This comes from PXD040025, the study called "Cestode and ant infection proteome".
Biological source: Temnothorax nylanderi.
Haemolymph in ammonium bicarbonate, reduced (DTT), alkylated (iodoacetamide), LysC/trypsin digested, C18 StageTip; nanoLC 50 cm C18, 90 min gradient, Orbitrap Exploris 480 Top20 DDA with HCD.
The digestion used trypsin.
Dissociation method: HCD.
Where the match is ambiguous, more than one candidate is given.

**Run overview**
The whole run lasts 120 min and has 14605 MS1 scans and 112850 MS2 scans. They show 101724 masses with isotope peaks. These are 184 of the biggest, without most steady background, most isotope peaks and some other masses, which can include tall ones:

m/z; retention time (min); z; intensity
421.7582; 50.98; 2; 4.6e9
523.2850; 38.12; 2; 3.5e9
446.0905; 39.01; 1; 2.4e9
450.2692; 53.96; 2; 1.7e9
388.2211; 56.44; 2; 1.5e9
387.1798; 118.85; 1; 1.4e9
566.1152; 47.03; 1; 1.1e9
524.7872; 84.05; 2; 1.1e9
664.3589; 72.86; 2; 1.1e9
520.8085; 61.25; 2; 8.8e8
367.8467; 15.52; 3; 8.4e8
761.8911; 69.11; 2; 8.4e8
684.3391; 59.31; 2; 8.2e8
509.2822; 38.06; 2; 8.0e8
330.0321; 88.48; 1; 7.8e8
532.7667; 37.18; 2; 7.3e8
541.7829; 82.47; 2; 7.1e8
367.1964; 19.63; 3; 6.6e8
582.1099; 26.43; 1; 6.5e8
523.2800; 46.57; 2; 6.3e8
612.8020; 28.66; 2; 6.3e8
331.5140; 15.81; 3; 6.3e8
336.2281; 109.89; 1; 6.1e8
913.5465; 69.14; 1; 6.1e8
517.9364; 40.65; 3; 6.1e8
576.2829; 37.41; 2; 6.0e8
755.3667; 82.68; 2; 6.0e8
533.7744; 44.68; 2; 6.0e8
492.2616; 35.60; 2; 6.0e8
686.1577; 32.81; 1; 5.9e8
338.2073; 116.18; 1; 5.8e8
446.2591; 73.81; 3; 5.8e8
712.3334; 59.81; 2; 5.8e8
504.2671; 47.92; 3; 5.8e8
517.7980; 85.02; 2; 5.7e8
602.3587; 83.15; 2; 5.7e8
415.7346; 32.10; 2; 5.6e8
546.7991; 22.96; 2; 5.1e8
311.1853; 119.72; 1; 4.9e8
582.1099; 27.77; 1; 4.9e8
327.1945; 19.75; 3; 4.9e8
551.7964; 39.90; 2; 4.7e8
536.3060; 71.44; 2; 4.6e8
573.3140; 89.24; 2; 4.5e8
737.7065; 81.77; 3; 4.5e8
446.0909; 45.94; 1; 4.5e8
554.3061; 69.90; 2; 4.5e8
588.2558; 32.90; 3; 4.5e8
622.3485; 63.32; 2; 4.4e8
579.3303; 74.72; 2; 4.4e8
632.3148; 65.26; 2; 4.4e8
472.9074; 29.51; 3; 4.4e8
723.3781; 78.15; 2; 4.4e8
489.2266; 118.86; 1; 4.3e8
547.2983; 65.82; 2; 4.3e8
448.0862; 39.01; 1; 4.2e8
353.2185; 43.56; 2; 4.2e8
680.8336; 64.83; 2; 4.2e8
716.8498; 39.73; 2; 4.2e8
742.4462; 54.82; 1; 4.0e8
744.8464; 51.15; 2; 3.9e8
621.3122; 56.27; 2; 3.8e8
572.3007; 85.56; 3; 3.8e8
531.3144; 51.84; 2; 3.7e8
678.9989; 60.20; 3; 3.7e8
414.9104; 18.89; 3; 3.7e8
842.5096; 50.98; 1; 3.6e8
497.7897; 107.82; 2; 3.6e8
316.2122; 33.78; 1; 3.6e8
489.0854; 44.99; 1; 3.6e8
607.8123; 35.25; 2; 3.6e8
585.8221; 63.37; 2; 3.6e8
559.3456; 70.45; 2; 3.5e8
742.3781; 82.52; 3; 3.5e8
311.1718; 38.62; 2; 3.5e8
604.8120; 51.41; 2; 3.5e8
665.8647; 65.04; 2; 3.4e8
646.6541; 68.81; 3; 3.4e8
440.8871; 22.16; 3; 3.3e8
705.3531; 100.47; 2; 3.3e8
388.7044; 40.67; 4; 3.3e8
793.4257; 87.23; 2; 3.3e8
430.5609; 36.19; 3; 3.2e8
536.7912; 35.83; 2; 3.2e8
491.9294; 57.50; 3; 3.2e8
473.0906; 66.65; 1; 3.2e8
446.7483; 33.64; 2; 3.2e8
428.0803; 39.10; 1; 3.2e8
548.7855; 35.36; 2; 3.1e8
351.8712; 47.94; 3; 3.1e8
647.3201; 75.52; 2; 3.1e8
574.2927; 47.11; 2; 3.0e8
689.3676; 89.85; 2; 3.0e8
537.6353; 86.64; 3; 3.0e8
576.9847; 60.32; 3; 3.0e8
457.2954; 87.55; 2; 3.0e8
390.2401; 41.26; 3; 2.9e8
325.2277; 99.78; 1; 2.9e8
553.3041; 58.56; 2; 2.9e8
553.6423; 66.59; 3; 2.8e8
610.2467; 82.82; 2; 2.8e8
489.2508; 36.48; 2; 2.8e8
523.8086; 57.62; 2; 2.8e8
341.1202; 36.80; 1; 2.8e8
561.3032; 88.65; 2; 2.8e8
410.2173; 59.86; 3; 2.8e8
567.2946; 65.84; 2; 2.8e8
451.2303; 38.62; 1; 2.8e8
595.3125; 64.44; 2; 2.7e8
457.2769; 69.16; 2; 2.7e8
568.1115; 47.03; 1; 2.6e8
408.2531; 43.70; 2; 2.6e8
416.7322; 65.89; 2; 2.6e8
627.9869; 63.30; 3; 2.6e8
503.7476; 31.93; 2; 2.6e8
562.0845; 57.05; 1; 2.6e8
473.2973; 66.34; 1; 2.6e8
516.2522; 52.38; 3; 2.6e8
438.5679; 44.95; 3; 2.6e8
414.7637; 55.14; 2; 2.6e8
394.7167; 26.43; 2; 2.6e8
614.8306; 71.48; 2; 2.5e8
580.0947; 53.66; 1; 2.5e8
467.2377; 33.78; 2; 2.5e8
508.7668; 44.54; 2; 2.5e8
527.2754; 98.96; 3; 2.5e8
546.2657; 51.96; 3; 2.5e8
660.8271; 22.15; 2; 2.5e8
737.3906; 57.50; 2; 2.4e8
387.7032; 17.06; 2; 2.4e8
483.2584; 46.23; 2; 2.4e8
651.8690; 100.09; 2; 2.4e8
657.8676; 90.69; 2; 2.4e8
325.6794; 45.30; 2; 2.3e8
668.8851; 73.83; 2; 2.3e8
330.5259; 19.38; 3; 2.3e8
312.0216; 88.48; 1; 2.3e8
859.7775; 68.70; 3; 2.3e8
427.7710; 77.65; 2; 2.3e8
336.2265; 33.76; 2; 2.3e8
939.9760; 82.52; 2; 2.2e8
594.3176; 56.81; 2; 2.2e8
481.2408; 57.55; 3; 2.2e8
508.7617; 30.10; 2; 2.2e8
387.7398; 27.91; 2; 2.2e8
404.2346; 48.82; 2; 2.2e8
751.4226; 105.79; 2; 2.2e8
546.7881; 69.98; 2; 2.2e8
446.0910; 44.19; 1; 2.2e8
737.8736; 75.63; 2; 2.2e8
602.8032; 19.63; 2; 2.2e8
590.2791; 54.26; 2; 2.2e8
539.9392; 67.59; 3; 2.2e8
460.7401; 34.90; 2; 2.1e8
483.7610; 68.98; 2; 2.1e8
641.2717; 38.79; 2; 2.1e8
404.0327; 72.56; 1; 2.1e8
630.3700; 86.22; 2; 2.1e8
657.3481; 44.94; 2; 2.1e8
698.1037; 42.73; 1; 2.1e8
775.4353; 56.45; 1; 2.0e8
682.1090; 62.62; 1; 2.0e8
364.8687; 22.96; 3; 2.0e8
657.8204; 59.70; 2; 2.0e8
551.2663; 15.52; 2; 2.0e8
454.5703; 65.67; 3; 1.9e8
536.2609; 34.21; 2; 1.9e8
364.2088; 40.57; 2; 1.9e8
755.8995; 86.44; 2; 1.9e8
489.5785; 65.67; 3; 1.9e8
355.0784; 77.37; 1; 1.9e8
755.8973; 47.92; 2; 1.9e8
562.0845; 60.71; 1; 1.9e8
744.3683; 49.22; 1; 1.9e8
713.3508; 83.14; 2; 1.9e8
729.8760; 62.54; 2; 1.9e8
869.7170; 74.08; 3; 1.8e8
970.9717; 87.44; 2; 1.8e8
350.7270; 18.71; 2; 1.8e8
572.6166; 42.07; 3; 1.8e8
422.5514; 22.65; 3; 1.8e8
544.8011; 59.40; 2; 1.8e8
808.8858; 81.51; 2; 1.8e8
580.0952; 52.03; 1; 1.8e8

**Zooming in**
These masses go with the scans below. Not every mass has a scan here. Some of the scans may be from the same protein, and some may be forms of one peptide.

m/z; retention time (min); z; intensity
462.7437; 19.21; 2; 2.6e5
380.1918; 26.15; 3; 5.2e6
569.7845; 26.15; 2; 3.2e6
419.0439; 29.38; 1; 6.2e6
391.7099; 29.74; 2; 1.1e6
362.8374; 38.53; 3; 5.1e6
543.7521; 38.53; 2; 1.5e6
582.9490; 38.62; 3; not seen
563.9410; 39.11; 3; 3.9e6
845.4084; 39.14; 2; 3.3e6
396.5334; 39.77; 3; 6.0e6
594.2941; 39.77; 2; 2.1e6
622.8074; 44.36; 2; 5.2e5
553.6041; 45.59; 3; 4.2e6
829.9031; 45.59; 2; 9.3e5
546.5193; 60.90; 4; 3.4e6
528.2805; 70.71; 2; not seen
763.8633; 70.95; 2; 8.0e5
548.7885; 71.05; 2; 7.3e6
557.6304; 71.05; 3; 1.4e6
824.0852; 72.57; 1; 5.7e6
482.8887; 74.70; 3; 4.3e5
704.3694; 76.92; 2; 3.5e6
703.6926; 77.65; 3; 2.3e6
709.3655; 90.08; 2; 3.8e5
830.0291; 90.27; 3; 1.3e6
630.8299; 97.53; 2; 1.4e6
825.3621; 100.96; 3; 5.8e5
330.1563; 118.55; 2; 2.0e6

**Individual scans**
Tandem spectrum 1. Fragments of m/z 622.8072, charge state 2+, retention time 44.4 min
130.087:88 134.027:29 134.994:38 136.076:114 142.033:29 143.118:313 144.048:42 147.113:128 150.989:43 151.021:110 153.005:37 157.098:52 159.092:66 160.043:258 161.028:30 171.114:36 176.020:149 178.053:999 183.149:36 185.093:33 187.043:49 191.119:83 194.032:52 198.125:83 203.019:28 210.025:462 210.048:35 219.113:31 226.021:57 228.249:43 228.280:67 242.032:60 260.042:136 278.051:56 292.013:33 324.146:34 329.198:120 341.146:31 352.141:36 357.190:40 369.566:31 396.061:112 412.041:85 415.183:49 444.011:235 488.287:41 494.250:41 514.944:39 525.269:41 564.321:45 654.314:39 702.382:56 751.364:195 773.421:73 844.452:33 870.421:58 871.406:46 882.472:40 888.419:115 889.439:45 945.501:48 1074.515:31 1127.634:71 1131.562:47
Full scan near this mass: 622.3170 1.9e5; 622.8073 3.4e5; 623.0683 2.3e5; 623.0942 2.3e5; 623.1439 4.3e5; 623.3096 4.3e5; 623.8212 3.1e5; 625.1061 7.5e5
Peaks accounted for: {"147.113": "y1 +K", "525.269": "y4 +NTY", "654.314": "y5 +E", "751.364": "y6 +P", "888.419": "y7 +H", "1074.515": "y8 +W", "171.114": "b1 +(+57.02)-I", "357.190": "b2 +W", "494.250": "b3 +H", "130.087": "y1-NH3", "870.421": "y7-H2O", "871.406": "y7-NH3", "143.118": "a1", "329.198": "a2", "341.146": "int. PEN", "136.076": "immonium Y", "159.092": "immonium W"}
Proposed peptides: {"(+57.02)-IWHPENTYK": "probable, 85%", "something unlisted": "unlikely, 15%"}

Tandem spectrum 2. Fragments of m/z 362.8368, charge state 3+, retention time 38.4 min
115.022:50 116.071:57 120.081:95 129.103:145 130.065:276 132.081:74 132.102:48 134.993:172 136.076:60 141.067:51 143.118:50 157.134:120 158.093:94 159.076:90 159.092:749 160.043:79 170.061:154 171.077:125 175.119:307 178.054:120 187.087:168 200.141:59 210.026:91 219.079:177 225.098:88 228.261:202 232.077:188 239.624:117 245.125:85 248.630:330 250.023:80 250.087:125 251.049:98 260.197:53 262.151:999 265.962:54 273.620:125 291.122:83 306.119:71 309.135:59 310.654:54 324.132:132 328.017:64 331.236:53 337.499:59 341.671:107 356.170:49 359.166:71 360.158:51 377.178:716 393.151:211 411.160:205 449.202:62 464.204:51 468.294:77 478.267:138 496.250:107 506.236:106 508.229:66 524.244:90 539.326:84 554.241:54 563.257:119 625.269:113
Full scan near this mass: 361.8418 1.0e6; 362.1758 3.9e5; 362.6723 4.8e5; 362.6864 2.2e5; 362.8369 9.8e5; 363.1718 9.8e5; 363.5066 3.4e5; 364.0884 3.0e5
Peaks accounted for: {"175.119": "y1 +R", "262.151": "y2 +S", "377.178": "y3 +D", "563.257": "y4 +W", "324.132": "b3 +GEH", "411.160": "b4 +S", "524.244": "b5 +L", "158.093": "y1-NH3", "245.125": "y2-NH3", "359.166": "y3-H2O", "360.158": "y3-NH3", "273.620": "y4-NH3^2+", "306.119": "b3-H2O", "393.151": "b4-H2O", "506.236": "b5-H2O", "159.076": "a2", "496.250": "a5", "225.098": "int. HS", "159.092": "immonium W"}
Proposed peptides: {"GEHSLWDSR": "confident, 99%"}

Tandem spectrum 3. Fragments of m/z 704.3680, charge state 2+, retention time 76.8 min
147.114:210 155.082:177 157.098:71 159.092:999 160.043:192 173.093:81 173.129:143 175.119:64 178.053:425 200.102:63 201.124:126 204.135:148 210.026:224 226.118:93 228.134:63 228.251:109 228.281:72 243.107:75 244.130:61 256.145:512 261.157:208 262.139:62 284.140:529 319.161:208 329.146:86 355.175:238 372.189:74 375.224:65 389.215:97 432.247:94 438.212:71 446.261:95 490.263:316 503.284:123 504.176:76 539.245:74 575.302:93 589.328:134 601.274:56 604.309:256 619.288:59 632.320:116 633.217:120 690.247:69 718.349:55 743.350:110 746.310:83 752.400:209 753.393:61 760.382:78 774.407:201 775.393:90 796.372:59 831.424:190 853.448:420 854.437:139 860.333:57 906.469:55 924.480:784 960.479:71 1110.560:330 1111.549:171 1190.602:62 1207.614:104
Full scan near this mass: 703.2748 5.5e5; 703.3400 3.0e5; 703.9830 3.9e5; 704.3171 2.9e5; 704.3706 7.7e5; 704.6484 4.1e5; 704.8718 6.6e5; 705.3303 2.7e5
Peaks accounted for: {"147.114": "y1 +K", "261.157": "y2 +N", "389.215": "y3 +Q", "490.263": "y4 +T", "589.328": "y5 +V", "752.400": "y6 +Y", "853.448": "y7 +T", "924.480": "y8 +A", "1110.560": "y9 +W", "1207.614": "y10 +P", "604.309": "y10^2+", "201.124": "b2 +LS", "244.130": "y2-NH3", "372.189": "y3-NH3", "906.469": "y8-H2O", "173.129": "a2", "155.082": "int. AT-H2O", "173.093": "int. AT", "243.107": "int. QN", "256.145": "int. PW-CO", "284.140": "int. PW", "355.175": "int. PWA", "619.288": "int. PWATY", "159.092": "immonium W"}
Proposed peptides: {"LSPWATYVTQNK": "confident, 99%"}

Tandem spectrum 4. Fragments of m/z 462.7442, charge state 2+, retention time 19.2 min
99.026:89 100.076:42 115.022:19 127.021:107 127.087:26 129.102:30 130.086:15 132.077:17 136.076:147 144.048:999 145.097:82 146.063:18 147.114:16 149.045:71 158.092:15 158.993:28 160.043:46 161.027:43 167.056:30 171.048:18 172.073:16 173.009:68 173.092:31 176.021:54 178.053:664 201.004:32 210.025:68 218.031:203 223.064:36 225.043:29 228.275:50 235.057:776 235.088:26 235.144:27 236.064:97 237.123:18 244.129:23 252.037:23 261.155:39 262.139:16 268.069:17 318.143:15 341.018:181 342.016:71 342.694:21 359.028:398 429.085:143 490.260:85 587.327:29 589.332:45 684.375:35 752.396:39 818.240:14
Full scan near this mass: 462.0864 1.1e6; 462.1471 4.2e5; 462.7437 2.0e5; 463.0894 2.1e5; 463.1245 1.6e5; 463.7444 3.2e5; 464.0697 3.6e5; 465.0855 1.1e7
Compared with scan 3, this peptide measures about 483.25 Da lighter. The peaks in common include that scan's y1, y2, y4, y5 and y6.
Peaks accounted for: {"147.114": "y1 +K", "261.155": "y2 +N", "490.260": "y4 +TQ", "589.332": "y5 +V", "752.396": "y6 +Y", "173.092": "b2 +AT", "129.102": "y1-H2O", "130.086": "y1-NH3", "244.129": "y2-NH3", "237.123": "y4-NH3^2+", "318.143": "b3-H2O", "145.097": "a2", "136.076": "immonium Y"}
Proposed peptides: {"ATYVTQNK": "likely, 80%", "something unlisted": "unlikely, 20%"}

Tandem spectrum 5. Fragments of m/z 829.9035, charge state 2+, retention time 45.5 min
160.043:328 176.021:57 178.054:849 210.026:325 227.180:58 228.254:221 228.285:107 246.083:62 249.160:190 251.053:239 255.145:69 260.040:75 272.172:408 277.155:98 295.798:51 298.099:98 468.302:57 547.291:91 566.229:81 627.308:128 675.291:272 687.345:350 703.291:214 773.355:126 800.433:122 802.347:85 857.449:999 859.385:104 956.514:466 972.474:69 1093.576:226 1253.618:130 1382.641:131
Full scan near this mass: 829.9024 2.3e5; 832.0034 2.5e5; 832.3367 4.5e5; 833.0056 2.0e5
Peaks accounted for: {"272.172": "y2 +PR", "687.345": "y6", "800.433": "y7 +I", "857.449": "y8 +G", "956.514": "y9 +V", "1093.576": "y10 +H", "547.291": "y10^2+", "1253.618": "y11 +C(+57.02)", "627.308": "y11^2+", "1382.641": "y12 +E", "773.355": "y13^2+ +Y", "277.155": "b2 +IY", "566.229": "b4 +EC(+57.02)", "703.291": "b5 +H", "802.347": "b6 +V", "859.385": "b7 +G", "972.474": "b8 +I", "255.145": "y2-NH3", "249.160": "a2", "675.291": "a5", "298.099": "int. C(+57.02)H"}
Proposed peptides: {"IYEC(+57.02)HVGIGTQEPR": "confident, 99%"}

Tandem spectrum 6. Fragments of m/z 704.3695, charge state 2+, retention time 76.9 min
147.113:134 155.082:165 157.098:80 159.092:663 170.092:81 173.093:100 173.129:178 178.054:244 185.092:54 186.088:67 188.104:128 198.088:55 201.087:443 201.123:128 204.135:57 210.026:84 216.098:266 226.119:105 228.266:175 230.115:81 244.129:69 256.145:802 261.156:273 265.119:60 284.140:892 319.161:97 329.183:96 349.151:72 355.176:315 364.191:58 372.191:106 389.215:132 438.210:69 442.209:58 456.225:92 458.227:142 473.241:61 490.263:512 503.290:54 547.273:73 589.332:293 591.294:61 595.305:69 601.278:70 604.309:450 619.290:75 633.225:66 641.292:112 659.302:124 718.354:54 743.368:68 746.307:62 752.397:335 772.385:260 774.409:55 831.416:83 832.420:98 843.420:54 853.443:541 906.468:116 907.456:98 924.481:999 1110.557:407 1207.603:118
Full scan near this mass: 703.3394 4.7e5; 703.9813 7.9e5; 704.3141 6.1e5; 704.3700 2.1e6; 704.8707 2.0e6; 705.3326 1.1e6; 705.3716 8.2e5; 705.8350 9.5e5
Same precursor as scan 3 and at about the same time. Shared peaks include scan 3's y4, y5, y6, y7, y8, y9, y10 and y10^2+.
Peaks accounted for: {"147.113": "y1 +K", "261.156": "y2 +N", "389.215": "y3 +Q", "490.263": "y4 +T", "589.332": "y5 +V", "752.397": "y6 +Y", "853.443": "y7 +T", "924.481": "y8 +A", "1110.557": "y9 +W", "1207.603": "y10 +P", "604.309": "y10^2+", "201.123": "b2 +LS", "244.129": "y2-NH3", "372.191": "y3-NH3", "473.241": "y4-NH3", "906.468": "y8-H2O", "907.456": "y8-NH3", "547.273": "y9-NH3^2+", "595.305": "y10-H2O^2+", "173.129": "a2", "155.082": "int. AT-H2O", "157.098": "int. SP-CO", "173.093": "int. AT", "185.092": "int. SP", "230.115": "int. TQ", "256.145": "int. PW-CO", "265.119": "int. TY", "284.140": "int. PW", "329.183": "int. VTQ", "355.176": "int. PWA", "442.209": "int. SPWA", "456.225": "int. PWAT", "619.290": "int. PWATY", "718.354": "int. PWATYV", "159.092": "immonium W"}
Proposed peptides: {"LSPWATYVTQNK": "confident, 99%"}

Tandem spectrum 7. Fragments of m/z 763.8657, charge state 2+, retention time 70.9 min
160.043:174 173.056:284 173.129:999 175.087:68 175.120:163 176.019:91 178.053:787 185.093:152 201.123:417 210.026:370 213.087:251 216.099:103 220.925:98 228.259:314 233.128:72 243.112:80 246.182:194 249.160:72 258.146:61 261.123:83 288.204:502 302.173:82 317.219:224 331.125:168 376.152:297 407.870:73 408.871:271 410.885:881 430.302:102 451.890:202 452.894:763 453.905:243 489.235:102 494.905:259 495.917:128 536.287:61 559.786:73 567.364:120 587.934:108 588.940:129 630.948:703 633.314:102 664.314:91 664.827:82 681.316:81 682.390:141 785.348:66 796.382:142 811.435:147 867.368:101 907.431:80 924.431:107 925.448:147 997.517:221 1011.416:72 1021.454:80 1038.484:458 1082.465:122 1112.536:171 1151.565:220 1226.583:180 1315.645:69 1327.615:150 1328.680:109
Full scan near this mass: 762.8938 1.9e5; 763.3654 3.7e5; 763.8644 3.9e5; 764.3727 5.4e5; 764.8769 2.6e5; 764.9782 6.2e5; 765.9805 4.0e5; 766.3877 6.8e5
Peaks accounted for: {"175.120": "y1 +R", "288.204": "y2 +I", "633.314": "y5 +ETD", "796.382": "y6 +Y", "924.431": "y7 +Q", "1038.484": "y8 +N", "1151.565": "y9 +L", "213.087": "b2 +DP", "376.152": "b3 +Y", "489.235": "b4 +L", "907.431": "y7-NH3", "1021.454": "y8-NH3", "185.093": "a2"}
Proposed peptides: {"DPYLNQYETDIR": "probable, 90%"}
Apparently also in the isolation window: SLTNDWEDHLAVK (2+), giving b2 201.123, y2 246.182, b3 302.173, y3 317.219, y4 430.302, y5 567.364, y6 682.390, y7 811.435, y9 1112.536, y10 1226.583

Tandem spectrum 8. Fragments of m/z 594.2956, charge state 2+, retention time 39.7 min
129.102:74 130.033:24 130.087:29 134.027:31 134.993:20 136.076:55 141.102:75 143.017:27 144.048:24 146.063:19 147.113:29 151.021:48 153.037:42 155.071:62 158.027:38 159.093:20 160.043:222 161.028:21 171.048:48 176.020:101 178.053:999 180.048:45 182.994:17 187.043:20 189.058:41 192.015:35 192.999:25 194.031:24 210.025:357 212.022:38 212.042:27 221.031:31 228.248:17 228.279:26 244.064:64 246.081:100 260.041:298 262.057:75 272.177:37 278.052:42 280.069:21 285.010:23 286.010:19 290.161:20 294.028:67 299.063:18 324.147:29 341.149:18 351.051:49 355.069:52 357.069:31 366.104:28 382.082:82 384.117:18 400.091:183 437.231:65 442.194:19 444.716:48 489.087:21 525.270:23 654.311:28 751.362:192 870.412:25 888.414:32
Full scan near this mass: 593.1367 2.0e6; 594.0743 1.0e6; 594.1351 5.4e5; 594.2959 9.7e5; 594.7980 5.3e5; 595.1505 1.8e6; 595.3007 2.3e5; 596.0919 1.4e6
Relative to scan 1, the neutral mass is about 57.02 Da lighter. Shared peaks include scan 1's y1, y4, y5, y6 and y7. Moved by the same mass: that scan's b3 to 437.231.
Peaks accounted for: {"147.113": "y1 +K", "525.270": "y4 +NTY", "654.311": "y5 +E", "751.362": "y6 +P", "888.414": "y7 +H", "444.716": "y7^2+", "437.231": "b3 +IWH", "129.102": "y1-H2O", "130.087": "y1-NH3", "870.412": "y7-H2O", "272.177": "a2", "136.076": "immonium Y", "159.093": "immonium W"}
Proposed peptides: {"IWHPENTYK": "probable, 90%"}

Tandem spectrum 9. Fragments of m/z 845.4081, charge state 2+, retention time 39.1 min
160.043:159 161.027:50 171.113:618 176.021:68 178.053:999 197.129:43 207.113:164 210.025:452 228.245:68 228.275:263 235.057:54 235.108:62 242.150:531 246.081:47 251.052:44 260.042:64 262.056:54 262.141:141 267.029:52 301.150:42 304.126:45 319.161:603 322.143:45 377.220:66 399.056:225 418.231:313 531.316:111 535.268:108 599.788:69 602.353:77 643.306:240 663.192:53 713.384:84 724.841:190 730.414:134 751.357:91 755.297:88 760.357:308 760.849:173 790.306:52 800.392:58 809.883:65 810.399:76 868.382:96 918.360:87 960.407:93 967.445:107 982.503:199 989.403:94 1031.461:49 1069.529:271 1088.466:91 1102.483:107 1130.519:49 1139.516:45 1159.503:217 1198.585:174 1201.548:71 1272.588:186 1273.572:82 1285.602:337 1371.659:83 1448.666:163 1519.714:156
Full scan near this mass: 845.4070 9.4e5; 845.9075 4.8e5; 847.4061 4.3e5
Peaks accounted for: {"262.141": "y2 +DK", "319.161": "y3 +G", "418.231": "y4 +V", "531.316": "y5 +L", "602.353": "y6 +A", "730.414": "y7 +Q", "982.503": "y9 +HD", "1069.529": "y10 +S", "535.268": "y10^2+", "599.788": "y11^2+ +E", "1285.602": "y12 +S", "643.306": "y12^2+", "1448.666": "y13 +Y", "724.841": "y13^2+", "1519.714": "y14 +A", "760.357": "y14^2+", "809.883": "y15^2+ +V", "171.113": "b2 +AV", "242.150": "b3 +A", "960.407": "b9", "1088.466": "b10 +Q", "1159.503": "b11 +A", "1272.588": "b12 +L", "1371.659": "b13 +V", "301.150": "y3-H2O", "713.384": "y7-NH3", "751.357": "y14-H2O^2+", "207.113": "int. AY-CO", "235.108": "int. AY", "322.143": "int. AYS"}
Proposed peptides: {"AVAYSESHDQALVGDK": "confident, 99%"}

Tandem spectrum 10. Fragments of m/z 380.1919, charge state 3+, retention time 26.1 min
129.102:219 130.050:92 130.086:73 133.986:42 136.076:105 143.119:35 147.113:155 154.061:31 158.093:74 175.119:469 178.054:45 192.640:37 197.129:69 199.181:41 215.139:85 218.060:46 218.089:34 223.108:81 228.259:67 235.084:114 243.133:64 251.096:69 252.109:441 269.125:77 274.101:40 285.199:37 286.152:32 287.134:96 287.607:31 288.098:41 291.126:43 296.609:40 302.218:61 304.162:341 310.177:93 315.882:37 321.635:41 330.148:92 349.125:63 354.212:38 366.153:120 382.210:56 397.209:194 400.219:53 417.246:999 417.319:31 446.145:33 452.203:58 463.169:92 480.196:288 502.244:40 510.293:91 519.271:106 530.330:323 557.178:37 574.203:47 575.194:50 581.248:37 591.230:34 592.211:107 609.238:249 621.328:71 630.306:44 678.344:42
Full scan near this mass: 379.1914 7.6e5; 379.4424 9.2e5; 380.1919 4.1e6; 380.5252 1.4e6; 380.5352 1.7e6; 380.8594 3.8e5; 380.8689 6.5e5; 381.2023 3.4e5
Peaks accounted for: {"175.119": "y1 +R", "304.162": "y2 +E", "417.246": "y3 +L", "530.330": "y4 +L", "252.109": "b2 +NH", "366.153": "b3 +N", "480.196": "b4 +N", "609.238": "b5 +E", "158.093": "y1-NH3", "286.152": "y2-H2O", "287.134": "y2-NH3", "400.219": "y3-NH3", "235.084": "b2-NH3", "349.125": "b3-NH3", "463.169": "b4-NH3", "591.230": "b5-H2O", "592.211": "b5-NH3", "296.609": "b5-NH3^2+", "452.203": "a4", "215.139": "int. EL-CO", "243.133": "int. EL"}
Proposed peptides: {"NHNNELLER": "confident, 99%"}

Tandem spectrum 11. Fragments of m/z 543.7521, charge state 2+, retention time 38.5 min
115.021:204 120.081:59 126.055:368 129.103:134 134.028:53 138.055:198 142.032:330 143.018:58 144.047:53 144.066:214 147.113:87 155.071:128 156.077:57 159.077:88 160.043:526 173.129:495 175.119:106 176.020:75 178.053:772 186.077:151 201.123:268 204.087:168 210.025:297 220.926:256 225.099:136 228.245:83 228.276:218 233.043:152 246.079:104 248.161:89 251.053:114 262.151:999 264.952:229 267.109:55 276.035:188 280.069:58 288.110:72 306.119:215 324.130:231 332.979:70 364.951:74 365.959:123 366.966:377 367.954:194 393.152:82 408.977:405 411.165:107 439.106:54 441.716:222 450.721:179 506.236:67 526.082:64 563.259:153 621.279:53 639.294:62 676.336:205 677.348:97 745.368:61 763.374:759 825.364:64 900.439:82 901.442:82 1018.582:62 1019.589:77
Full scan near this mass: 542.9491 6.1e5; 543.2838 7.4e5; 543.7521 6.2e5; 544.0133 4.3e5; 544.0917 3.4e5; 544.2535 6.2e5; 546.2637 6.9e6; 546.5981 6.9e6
Same neutral mass as scan 2, in a different charge state and at about the same time. The peaks in common include that scan's b3, b4, y1, y2 and y4.
Peaks accounted for: {"175.119": "y1 +R", "262.151": "y2 +S", "563.259": "y4 +WD", "676.336": "y5 +L", "763.374": "y6 +S", "900.439": "y7 +H", "450.721": "y7^2+", "324.130": "b3 +GEH", "411.165": "b4 +S", "825.364": "b7 +LWD", "745.368": "y6-H2O", "441.716": "y7-H2O^2+", "306.119": "b3-H2O", "393.152": "b4-H2O", "506.236": "b5-H2O", "159.077": "a2", "901.442": "y7 isotope"}
Proposed peptides: {"GEHSLWDSR": "confident, 99%"}

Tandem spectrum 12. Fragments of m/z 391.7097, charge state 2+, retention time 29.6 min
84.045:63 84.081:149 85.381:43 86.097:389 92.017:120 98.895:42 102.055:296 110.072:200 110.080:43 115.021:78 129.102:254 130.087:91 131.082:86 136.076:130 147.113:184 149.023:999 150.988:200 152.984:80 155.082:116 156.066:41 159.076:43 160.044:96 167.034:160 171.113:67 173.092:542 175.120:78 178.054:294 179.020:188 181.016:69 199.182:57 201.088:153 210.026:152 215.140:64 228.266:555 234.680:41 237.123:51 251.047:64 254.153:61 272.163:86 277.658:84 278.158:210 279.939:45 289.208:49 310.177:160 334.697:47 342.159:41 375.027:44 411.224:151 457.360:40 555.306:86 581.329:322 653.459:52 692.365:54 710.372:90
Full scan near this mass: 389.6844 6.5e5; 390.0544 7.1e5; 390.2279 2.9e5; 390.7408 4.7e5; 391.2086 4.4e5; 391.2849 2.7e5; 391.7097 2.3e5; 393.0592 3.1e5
Peaks accounted for: {"147.113": "y1 +K", "310.177": "y2 +Y", "411.224": "y3 +T", "581.329": "y5 +GL", "710.372": "y6 +E", "201.088": "b2 +AE", "129.102": "y1-H2O", "130.087": "y1-NH3", "692.365": "y6-H2O", "173.092": "a2", "272.163": "int. GLT", "84.045": "immonium E-H2O", "84.081": "immonium K-NH3", "86.097": "immonium L/I", "102.055": "immonium E", "136.076": "immonium Y"}
Proposed peptides: {"AEGLTYK with an M+1 precursor": "confident, 98%"}

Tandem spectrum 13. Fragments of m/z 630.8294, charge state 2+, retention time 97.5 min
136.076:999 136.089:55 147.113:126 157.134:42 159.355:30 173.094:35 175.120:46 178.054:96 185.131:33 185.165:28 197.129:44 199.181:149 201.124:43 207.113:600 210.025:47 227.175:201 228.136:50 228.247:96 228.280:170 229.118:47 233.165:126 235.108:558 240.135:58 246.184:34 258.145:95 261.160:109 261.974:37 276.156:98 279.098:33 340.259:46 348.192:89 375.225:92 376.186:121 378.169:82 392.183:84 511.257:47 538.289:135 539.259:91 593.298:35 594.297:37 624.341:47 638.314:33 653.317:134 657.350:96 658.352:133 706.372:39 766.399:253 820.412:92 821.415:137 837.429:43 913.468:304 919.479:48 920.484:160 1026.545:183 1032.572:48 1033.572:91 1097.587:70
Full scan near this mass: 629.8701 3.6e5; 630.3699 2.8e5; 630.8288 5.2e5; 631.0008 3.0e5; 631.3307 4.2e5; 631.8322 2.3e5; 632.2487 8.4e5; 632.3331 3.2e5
Peaks accounted for: {"147.113": "y1 +K", "276.156": "y2 +E", "375.225": "y3 +V", "538.289": "y4 +Y", "653.317": "y5 +D", "766.399": "y6 +L", "913.468": "y7 +F", "1026.545": "y8 +L", "1097.587": "y9 +A", "235.108": "b2 +YA", "348.192": "b3 +L", "258.145": "y2-H2O", "207.113": "a2", "201.124": "int. LD-CO", "229.118": "int. LD", "233.165": "int. LF-CO", "261.160": "int. LF", "279.098": "int. DY", "376.186": "int. FLD", "378.169": "int. DYV", "392.183": "int. LDY", "136.076": "immonium Y"}
Proposed peptides: {"YALFLDYVEK": "confident, 99%"}

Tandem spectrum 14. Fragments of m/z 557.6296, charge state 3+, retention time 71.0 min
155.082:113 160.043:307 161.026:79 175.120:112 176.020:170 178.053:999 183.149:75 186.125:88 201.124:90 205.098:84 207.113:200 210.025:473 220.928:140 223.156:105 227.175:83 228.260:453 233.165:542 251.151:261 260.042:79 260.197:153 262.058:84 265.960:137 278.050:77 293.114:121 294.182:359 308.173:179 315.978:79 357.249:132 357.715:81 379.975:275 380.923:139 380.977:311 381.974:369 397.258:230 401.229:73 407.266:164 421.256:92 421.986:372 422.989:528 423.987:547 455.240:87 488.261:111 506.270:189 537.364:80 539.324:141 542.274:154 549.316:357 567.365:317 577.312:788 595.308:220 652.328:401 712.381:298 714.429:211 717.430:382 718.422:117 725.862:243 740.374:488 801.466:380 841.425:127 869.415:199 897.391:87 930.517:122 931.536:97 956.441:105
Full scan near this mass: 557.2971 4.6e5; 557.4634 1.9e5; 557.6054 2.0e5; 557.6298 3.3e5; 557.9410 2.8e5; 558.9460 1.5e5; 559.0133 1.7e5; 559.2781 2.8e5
Peaks accounted for: {"260.197": "y2 +IK", "397.258": "y3 +H", "567.365": "y5 +GI", "714.429": "y6 +F", "357.715": "y6^2+", "801.466": "y7 +S", "401.229": "y7^2+", "930.517": "y8 +E", "506.270": "b4", "577.312": "b5 +A", "740.374": "b6 +Y", "869.415": "b7 +E", "956.441": "b8 +S", "488.261": "b4-H2O", "549.316": "a5", "712.381": "a6", "841.425": "a7", "308.173": "int. GIH", "421.256": "int. GIHI", "455.240": "int. FGIH"}
Proposed peptides: {"RFTTAYESFGIHIK with an M+1 precursor": "confident, 99%"}

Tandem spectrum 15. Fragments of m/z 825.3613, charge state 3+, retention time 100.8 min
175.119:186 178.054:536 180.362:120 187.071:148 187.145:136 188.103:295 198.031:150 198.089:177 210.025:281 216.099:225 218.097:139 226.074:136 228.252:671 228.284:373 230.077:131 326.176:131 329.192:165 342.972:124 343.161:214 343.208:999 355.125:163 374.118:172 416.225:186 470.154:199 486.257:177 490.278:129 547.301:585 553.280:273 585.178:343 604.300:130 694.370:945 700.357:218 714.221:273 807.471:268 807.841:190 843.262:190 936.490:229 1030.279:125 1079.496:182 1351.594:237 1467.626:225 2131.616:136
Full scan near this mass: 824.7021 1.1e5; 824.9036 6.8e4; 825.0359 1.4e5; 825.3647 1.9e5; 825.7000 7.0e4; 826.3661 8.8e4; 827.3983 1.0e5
Peaks accounted for: {"175.119": "y1 +R", "329.192": "y3 +GP", "416.225": "y4 +S", "553.280": "y5 +H", "700.357": "y6 +F", "1351.594": "y12", "216.099": "b2 +NT", "198.089": "b2-H2O", "188.103": "a2"}
Proposed peptides: {"NTLDGLN(+0.98)MFDGTDAC(+57.02)FFHSGPR with an M+1 precursor": "possible, 55%", "NTLDGLNMFDGTDAC(+57.02)FFHSGPR with an M+2 precursor": "unlikely, 30%"}

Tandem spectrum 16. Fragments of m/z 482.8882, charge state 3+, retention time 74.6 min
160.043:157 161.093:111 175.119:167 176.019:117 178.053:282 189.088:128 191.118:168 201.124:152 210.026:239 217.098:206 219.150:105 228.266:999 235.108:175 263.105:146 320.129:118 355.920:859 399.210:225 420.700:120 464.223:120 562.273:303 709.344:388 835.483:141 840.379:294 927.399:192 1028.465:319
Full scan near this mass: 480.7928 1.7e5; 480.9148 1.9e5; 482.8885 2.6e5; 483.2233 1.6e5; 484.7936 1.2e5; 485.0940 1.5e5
Peaks accounted for: {"175.119": "y1 +R", "399.210": "y3 +HS", "562.273": "y4 +Y", "709.344": "y5 +F", "840.379": "y6 +M", "420.700": "y6^2+", "927.399": "y7 +S", "1028.465": "y8 +T", "263.105": "b2 +FD", "320.129": "b3 +G", "235.108": "a2"}
Proposed peptides: {"FDGVTSMFYHSR": "confident, 99%"}

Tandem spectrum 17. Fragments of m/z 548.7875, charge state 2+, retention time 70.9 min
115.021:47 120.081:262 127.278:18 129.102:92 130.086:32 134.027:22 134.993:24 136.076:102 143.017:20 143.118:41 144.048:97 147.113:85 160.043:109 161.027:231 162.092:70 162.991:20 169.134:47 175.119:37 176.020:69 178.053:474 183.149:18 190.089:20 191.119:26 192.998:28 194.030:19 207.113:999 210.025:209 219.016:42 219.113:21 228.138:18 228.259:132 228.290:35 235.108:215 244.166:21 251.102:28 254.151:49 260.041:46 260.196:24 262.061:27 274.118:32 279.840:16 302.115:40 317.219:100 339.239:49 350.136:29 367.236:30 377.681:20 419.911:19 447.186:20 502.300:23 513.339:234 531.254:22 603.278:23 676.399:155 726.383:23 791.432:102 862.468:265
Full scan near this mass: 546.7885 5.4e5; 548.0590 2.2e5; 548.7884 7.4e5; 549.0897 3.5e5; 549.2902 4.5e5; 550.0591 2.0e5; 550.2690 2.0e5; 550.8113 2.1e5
Peaks accounted for: {"147.113": "y1 +K", "260.196": "y2 +I", "317.219": "y3 +G", "513.339": "y5 +PV", "676.399": "y6 +Y", "791.432": "y7 +D", "862.468": "y8 +A", "235.108": "b2 +SF", "129.102": "y1-H2O", "130.086": "y1-NH3", "207.113": "a2", "191.119": "int. FA-CO", "219.113": "int. FA", "254.151": "int. PVG", "350.136": "int. ADY", "367.236": "int. PVGI", "447.186": "int. ADYP", "120.081": "immonium F", "136.076": "immonium Y"}
Proposed peptides: {"SFADYPVGIK": "confident, 99%"}

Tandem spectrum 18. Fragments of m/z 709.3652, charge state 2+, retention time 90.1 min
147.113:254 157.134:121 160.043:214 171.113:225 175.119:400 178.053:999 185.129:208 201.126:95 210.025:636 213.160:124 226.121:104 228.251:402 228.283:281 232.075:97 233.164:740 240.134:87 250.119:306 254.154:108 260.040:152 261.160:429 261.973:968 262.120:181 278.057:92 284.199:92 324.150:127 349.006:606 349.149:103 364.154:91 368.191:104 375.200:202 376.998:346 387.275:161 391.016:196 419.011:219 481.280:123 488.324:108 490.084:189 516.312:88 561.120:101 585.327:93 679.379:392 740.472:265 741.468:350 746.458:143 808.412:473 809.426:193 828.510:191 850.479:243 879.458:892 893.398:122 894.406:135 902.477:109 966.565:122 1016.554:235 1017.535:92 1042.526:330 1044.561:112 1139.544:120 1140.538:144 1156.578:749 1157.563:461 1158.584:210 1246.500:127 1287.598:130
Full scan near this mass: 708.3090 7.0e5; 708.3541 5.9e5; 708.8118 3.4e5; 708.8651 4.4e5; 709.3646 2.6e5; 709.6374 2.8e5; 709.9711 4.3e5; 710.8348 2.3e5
Peaks accounted for: {"175.119": "y1 +R", "387.275": "y3 +VL", "516.312": "y4 +E", "679.379": "y5 +Y", "808.412": "y6 +E", "879.458": "y7 +A", "1042.526": "y8 +Y", "1156.578": "y9 +N", "261.160": "b2 +LF", "375.200": "b3 +N", "1139.544": "y9-NH3", "233.164": "a2", "349.149": "int. NYA", "1140.538": "y9-NH3 isotope"}
Proposed peptides: {"LFNYAEYEVLR with an M+1 precursor": "confident, 99%"}

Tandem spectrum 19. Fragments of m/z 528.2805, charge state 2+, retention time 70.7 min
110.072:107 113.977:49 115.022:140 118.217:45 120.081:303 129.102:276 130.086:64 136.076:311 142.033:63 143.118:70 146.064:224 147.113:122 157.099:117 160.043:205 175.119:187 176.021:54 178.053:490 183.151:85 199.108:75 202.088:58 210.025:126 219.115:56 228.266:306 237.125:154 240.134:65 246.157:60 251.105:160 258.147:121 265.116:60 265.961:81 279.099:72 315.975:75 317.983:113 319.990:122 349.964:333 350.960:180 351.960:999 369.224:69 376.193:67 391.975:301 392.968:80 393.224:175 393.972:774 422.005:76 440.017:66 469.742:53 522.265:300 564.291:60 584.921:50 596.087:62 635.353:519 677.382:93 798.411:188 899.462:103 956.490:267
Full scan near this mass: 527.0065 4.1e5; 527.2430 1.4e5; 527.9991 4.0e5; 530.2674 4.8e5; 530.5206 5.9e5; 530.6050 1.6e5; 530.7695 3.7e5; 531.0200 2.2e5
Peaks accounted for: {"175.119": "y1 +R", "246.157": "y2 +A", "393.224": "y3 +F", "522.265": "y4 +E", "635.353": "y5 +L", "798.411": "y6 +Y", "899.462": "y7 +T", "956.490": "y8 +G", "157.099": "b2 +VG", "258.147": "b3 +T", "376.193": "y3-NH3", "469.742": "y8-H2O^2+", "240.134": "b3-H2O", "129.102": "a2", "120.081": "immonium F", "136.076": "immonium Y"}
Proposed peptides: {"VGTYLEFAR": "confident, 99%"}

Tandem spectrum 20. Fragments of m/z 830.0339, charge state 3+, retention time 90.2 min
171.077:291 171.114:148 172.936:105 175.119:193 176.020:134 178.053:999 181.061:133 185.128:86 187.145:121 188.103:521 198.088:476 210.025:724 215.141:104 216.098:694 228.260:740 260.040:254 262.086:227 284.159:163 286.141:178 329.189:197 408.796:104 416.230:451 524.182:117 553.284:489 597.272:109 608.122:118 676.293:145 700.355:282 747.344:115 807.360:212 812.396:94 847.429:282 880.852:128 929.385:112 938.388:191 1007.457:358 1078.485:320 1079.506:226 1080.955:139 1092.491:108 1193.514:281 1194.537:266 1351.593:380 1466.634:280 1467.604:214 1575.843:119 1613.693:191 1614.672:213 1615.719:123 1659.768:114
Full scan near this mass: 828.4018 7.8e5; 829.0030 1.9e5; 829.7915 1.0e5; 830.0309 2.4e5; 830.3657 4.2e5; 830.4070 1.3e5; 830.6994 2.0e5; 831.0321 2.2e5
Peaks accounted for: {"175.119": "y1 +R", "329.189": "y3 +GP", "416.230": "y4 +S", "553.284": "y5 +H", "700.355": "y6 +F", "847.429": "y7 +F", "1007.457": "y8 +C(+57.02)", "1078.485": "y9 +A", "1193.514": "y10 +D", "597.272": "y10^2+", "1351.593": "y12 +GT", "676.293": "y12^2+", "1466.634": "y13 +D", "1613.693": "y14 +F", "807.360": "y14^2+", "880.852": "y15^2+ +M(+15.99)", "216.098": "b2 +NT", "929.385": "y16-NH3^2+", "198.088": "b2-H2O", "188.103": "a2", "171.114": "int. GL", "187.145": "int. TL-CO", "215.141": "int. TL", "262.086": "int. NM(+15.99)", "286.141": "int. LDG", "524.182": "int. NM(+15.99)FD"}
Proposed peptides: {"NTLDGLNM(+15.99)FDGTDAC(+57.02)FFHSGPR": "probable, 90%"}

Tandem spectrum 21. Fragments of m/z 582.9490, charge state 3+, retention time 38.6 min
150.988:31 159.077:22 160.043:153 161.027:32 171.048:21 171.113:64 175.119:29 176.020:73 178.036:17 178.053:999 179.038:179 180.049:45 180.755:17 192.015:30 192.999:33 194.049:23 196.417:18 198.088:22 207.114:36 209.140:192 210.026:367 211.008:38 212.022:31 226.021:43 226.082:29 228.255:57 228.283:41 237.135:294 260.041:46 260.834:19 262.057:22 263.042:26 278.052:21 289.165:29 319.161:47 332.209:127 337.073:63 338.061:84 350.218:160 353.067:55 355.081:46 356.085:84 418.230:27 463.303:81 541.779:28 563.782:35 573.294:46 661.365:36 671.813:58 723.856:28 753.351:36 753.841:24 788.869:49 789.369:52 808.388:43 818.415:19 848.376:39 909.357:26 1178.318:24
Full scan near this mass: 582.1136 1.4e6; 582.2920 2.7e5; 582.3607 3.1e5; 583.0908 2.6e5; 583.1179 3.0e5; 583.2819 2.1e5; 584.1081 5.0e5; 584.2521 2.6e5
Peaks accounted for: {"319.161": "y3 +GDK", "418.230": "y4 +V", "563.782": "y10^2+", "671.813": "y12^2+ +SE", "753.351": "y13^2+ +Y", "788.869": "y14^2+ +A", "171.113": "b2 +AV", "789.369": "y14^2+ isotope"}
Proposed peptides: {"AVAYSESH(+57.02)DQALVGDK": "unlikely, 30%", "AVAYSESHD(+57.02)QALVGDK": "unlikely, 5%", "something unlisted": "likely, 65%"}

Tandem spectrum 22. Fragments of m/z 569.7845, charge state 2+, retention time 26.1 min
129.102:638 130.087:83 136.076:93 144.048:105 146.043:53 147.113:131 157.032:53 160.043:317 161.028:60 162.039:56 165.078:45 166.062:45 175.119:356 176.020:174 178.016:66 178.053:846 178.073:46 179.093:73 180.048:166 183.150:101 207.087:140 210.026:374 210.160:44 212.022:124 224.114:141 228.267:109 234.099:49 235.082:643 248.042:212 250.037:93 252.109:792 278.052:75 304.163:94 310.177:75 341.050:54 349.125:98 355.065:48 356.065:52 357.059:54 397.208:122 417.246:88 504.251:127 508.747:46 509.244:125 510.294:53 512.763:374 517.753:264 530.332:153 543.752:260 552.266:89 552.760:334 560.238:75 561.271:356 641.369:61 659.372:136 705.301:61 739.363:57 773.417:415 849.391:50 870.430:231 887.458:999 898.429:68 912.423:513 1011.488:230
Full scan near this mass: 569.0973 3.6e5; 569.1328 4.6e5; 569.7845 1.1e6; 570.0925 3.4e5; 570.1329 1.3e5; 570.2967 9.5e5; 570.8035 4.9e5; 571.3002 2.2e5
Same neutral mass as scan 10, in a different charge state and at about the same time. The peaks in common include that scan's b2, y1, y2, y3 and y4.
Peaks accounted for: {"175.119": "y1 +R", "304.163": "y2 +E", "417.246": "y3 +L", "530.332": "y4 +L", "659.372": "y5 +E", "773.417": "y6 +N", "887.458": "y7 +N", "512.763": "y8^2+ +H", "252.109": "b2 +NH", "870.430": "y7-NH3", "504.251": "y8-NH3^2+", "234.099": "b2-H2O", "235.082": "b2-NH3", "349.125": "b3-NH3", "705.301": "b6-NH3", "224.114": "a2", "561.271": "precursor-NH3^2+"}
Proposed peptides: {"NHNNELLER": "confident, 99%"}

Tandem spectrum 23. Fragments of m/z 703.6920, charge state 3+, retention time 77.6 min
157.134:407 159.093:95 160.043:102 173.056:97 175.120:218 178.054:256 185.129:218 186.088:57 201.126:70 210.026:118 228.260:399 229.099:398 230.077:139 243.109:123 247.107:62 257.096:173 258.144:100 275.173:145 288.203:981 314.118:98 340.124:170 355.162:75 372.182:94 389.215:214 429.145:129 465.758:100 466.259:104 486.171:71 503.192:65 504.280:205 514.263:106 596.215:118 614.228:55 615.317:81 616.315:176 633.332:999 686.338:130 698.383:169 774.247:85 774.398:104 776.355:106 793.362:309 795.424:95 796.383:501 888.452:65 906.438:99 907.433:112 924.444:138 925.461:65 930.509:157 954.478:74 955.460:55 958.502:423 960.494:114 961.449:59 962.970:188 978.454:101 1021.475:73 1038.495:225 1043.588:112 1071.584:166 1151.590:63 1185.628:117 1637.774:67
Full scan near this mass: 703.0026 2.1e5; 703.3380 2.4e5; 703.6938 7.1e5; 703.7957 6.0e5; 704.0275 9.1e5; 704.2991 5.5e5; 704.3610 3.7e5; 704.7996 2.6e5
Against scan 7, this peptide measures about 582.34 Da heavier. Shared peaks include scan 7's y1, y2, y6, y7 and y8. Shifted by that mass: scan 7's b3 to 958.502 (b8 here), b4 to 1071.584 (b9 here).
Peaks accounted for: {"175.120": "y1 +R", "288.203": "y2 +I", "504.280": "y4 +TD", "796.383": "y6 +YE", "924.444": "y7 +Q", "1038.495": "y8 +N", "906.438": "y14^2+", "962.970": "y15^2+ +L", "185.129": "b2 +AL", "698.383": "b6", "958.502": "b8 +PY", "1071.584": "b9 +L", "1185.628": "b10 +N", "615.317": "y5-H2O", "389.215": "b7-H2O^2+", "157.134": "a2", "930.509": "a8", "1043.588": "a9", "243.109": "int. NQ", "514.263": "int. LERD"}
Proposed peptides: {"ALLERDPYLNQYETDIR": "confident, 99%"}

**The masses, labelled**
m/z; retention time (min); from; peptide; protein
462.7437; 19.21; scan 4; ATYVTQNK (uncertain); 1,4-alpha-glucan branching enzyme (A0A6J1QC27), if the peptide is right
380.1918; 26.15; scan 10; NHNNELLER; 1,4-alpha-glucan branching enzyme (A0A6J1QC27)
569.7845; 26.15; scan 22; NHNNELLER; 1,4-alpha-glucan branching enzyme (A0A6J1QC27)
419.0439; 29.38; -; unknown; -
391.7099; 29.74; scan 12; AEGLTYK with an M+1 precursor; 1,4-alpha-glucan branching enzyme (A0A6J1QC27)
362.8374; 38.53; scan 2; GEHSLWDSR; 1,4-alpha-glucan branching enzyme (A0A6J1QC27)
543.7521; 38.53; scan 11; GEHSLWDSR; 1,4-alpha-glucan branching enzyme (A0A6J1QC27)
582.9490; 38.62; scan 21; AVAYSESH(+57.02)DQALVGDK (only a guess); 1,4-alpha-glucan branching enzyme (A0A6J1QC27), if the peptide is right
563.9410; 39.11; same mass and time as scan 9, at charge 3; AVAYSESHDQALVGDK; 1,4-alpha-glucan branching enzyme (A0A6J1QC27)
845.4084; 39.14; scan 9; AVAYSESHDQALVGDK; 1,4-alpha-glucan branching enzyme (A0A6J1QC27)
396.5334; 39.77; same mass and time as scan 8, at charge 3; IWHPENTYK; 1,4-alpha-glucan branching enzyme (A0A6J1QC27)
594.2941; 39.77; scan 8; IWHPENTYK; 1,4-alpha-glucan branching enzyme (A0A6J1QC27)
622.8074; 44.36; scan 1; (+57.02)-IWHPENTYK; 1,4-alpha-glucan branching enzyme (A0A6J1QC27)
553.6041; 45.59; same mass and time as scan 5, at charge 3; IYEC(+57.02)HVGIGTQEPR; 1,4-alpha-glucan branching enzyme (A0A6J1QC27)
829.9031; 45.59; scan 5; IYEC(+57.02)HVGIGTQEPR; 1,4-alpha-glucan branching enzyme (A0A6J1QC27)
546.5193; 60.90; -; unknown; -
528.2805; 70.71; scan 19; VGTYLEFAR; 1,4-alpha-glucan branching enzyme (A0A6J1QC27)
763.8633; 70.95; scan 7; DPYLNQYETDIR; 1,4-alpha-glucan branching enzyme (A0A6J1QC27)
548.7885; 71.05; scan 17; SFADYPVGIK; a variant or close relative of 1,4-alpha-glucan branching enzyme (A0A6J1QC27)
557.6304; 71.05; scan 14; RFTTAYESFGIHIK with an M+1 precursor; 1,4-alpha-glucan branching enzyme (A0A6J1QC27)
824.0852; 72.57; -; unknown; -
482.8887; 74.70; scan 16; FDGVTSMFYHSR; a variant or close relative of 1,4-alpha-glucan branching enzyme (A0A6J1QC27)
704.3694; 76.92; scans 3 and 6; LSPWATYVTQNK; 1,4-alpha-glucan branching enzyme (A0A6J1QC27)
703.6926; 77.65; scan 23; ALLERDPYLNQYETDIR; 1,4-alpha-glucan branching enzyme (A0A6J1QC27)
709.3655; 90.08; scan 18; LFNYAEYEVLR with an M+1 precursor; 1,4-alpha-glucan branching enzyme (A0A6J1QC27)
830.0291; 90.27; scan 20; NTLDGLNM(+15.99)FDGTDAC(+57.02)FFHSGPR; 1,4-alpha-glucan branching enzyme (A0A6J1QC27)
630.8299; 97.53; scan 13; YALFLDYVEK; 1,4-alpha-glucan branching enzyme (A0A6J1QC27)
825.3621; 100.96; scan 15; NTLDGLN(+0.98)MFDGTDAC(+57.02)FFHSGPR with an M+1 precursor (uncertain); 1,4-alpha-glucan branching enzyme (A0A6J1QC27)
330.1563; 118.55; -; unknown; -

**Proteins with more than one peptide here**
- Scans 1, 2, 3, 5, 6, 7, 8, 9, 10, 11, 12, 13, 14, 15, 16, 17, 18, 19, 20, 22 and 23: 16 peptides of 1,4-alpha-glucan branching enzyme (LOC112459795, A0A6J1QC27, Temnothorax curvispinosus) or of its close relatives. Scans 4 and 21 may belong here too.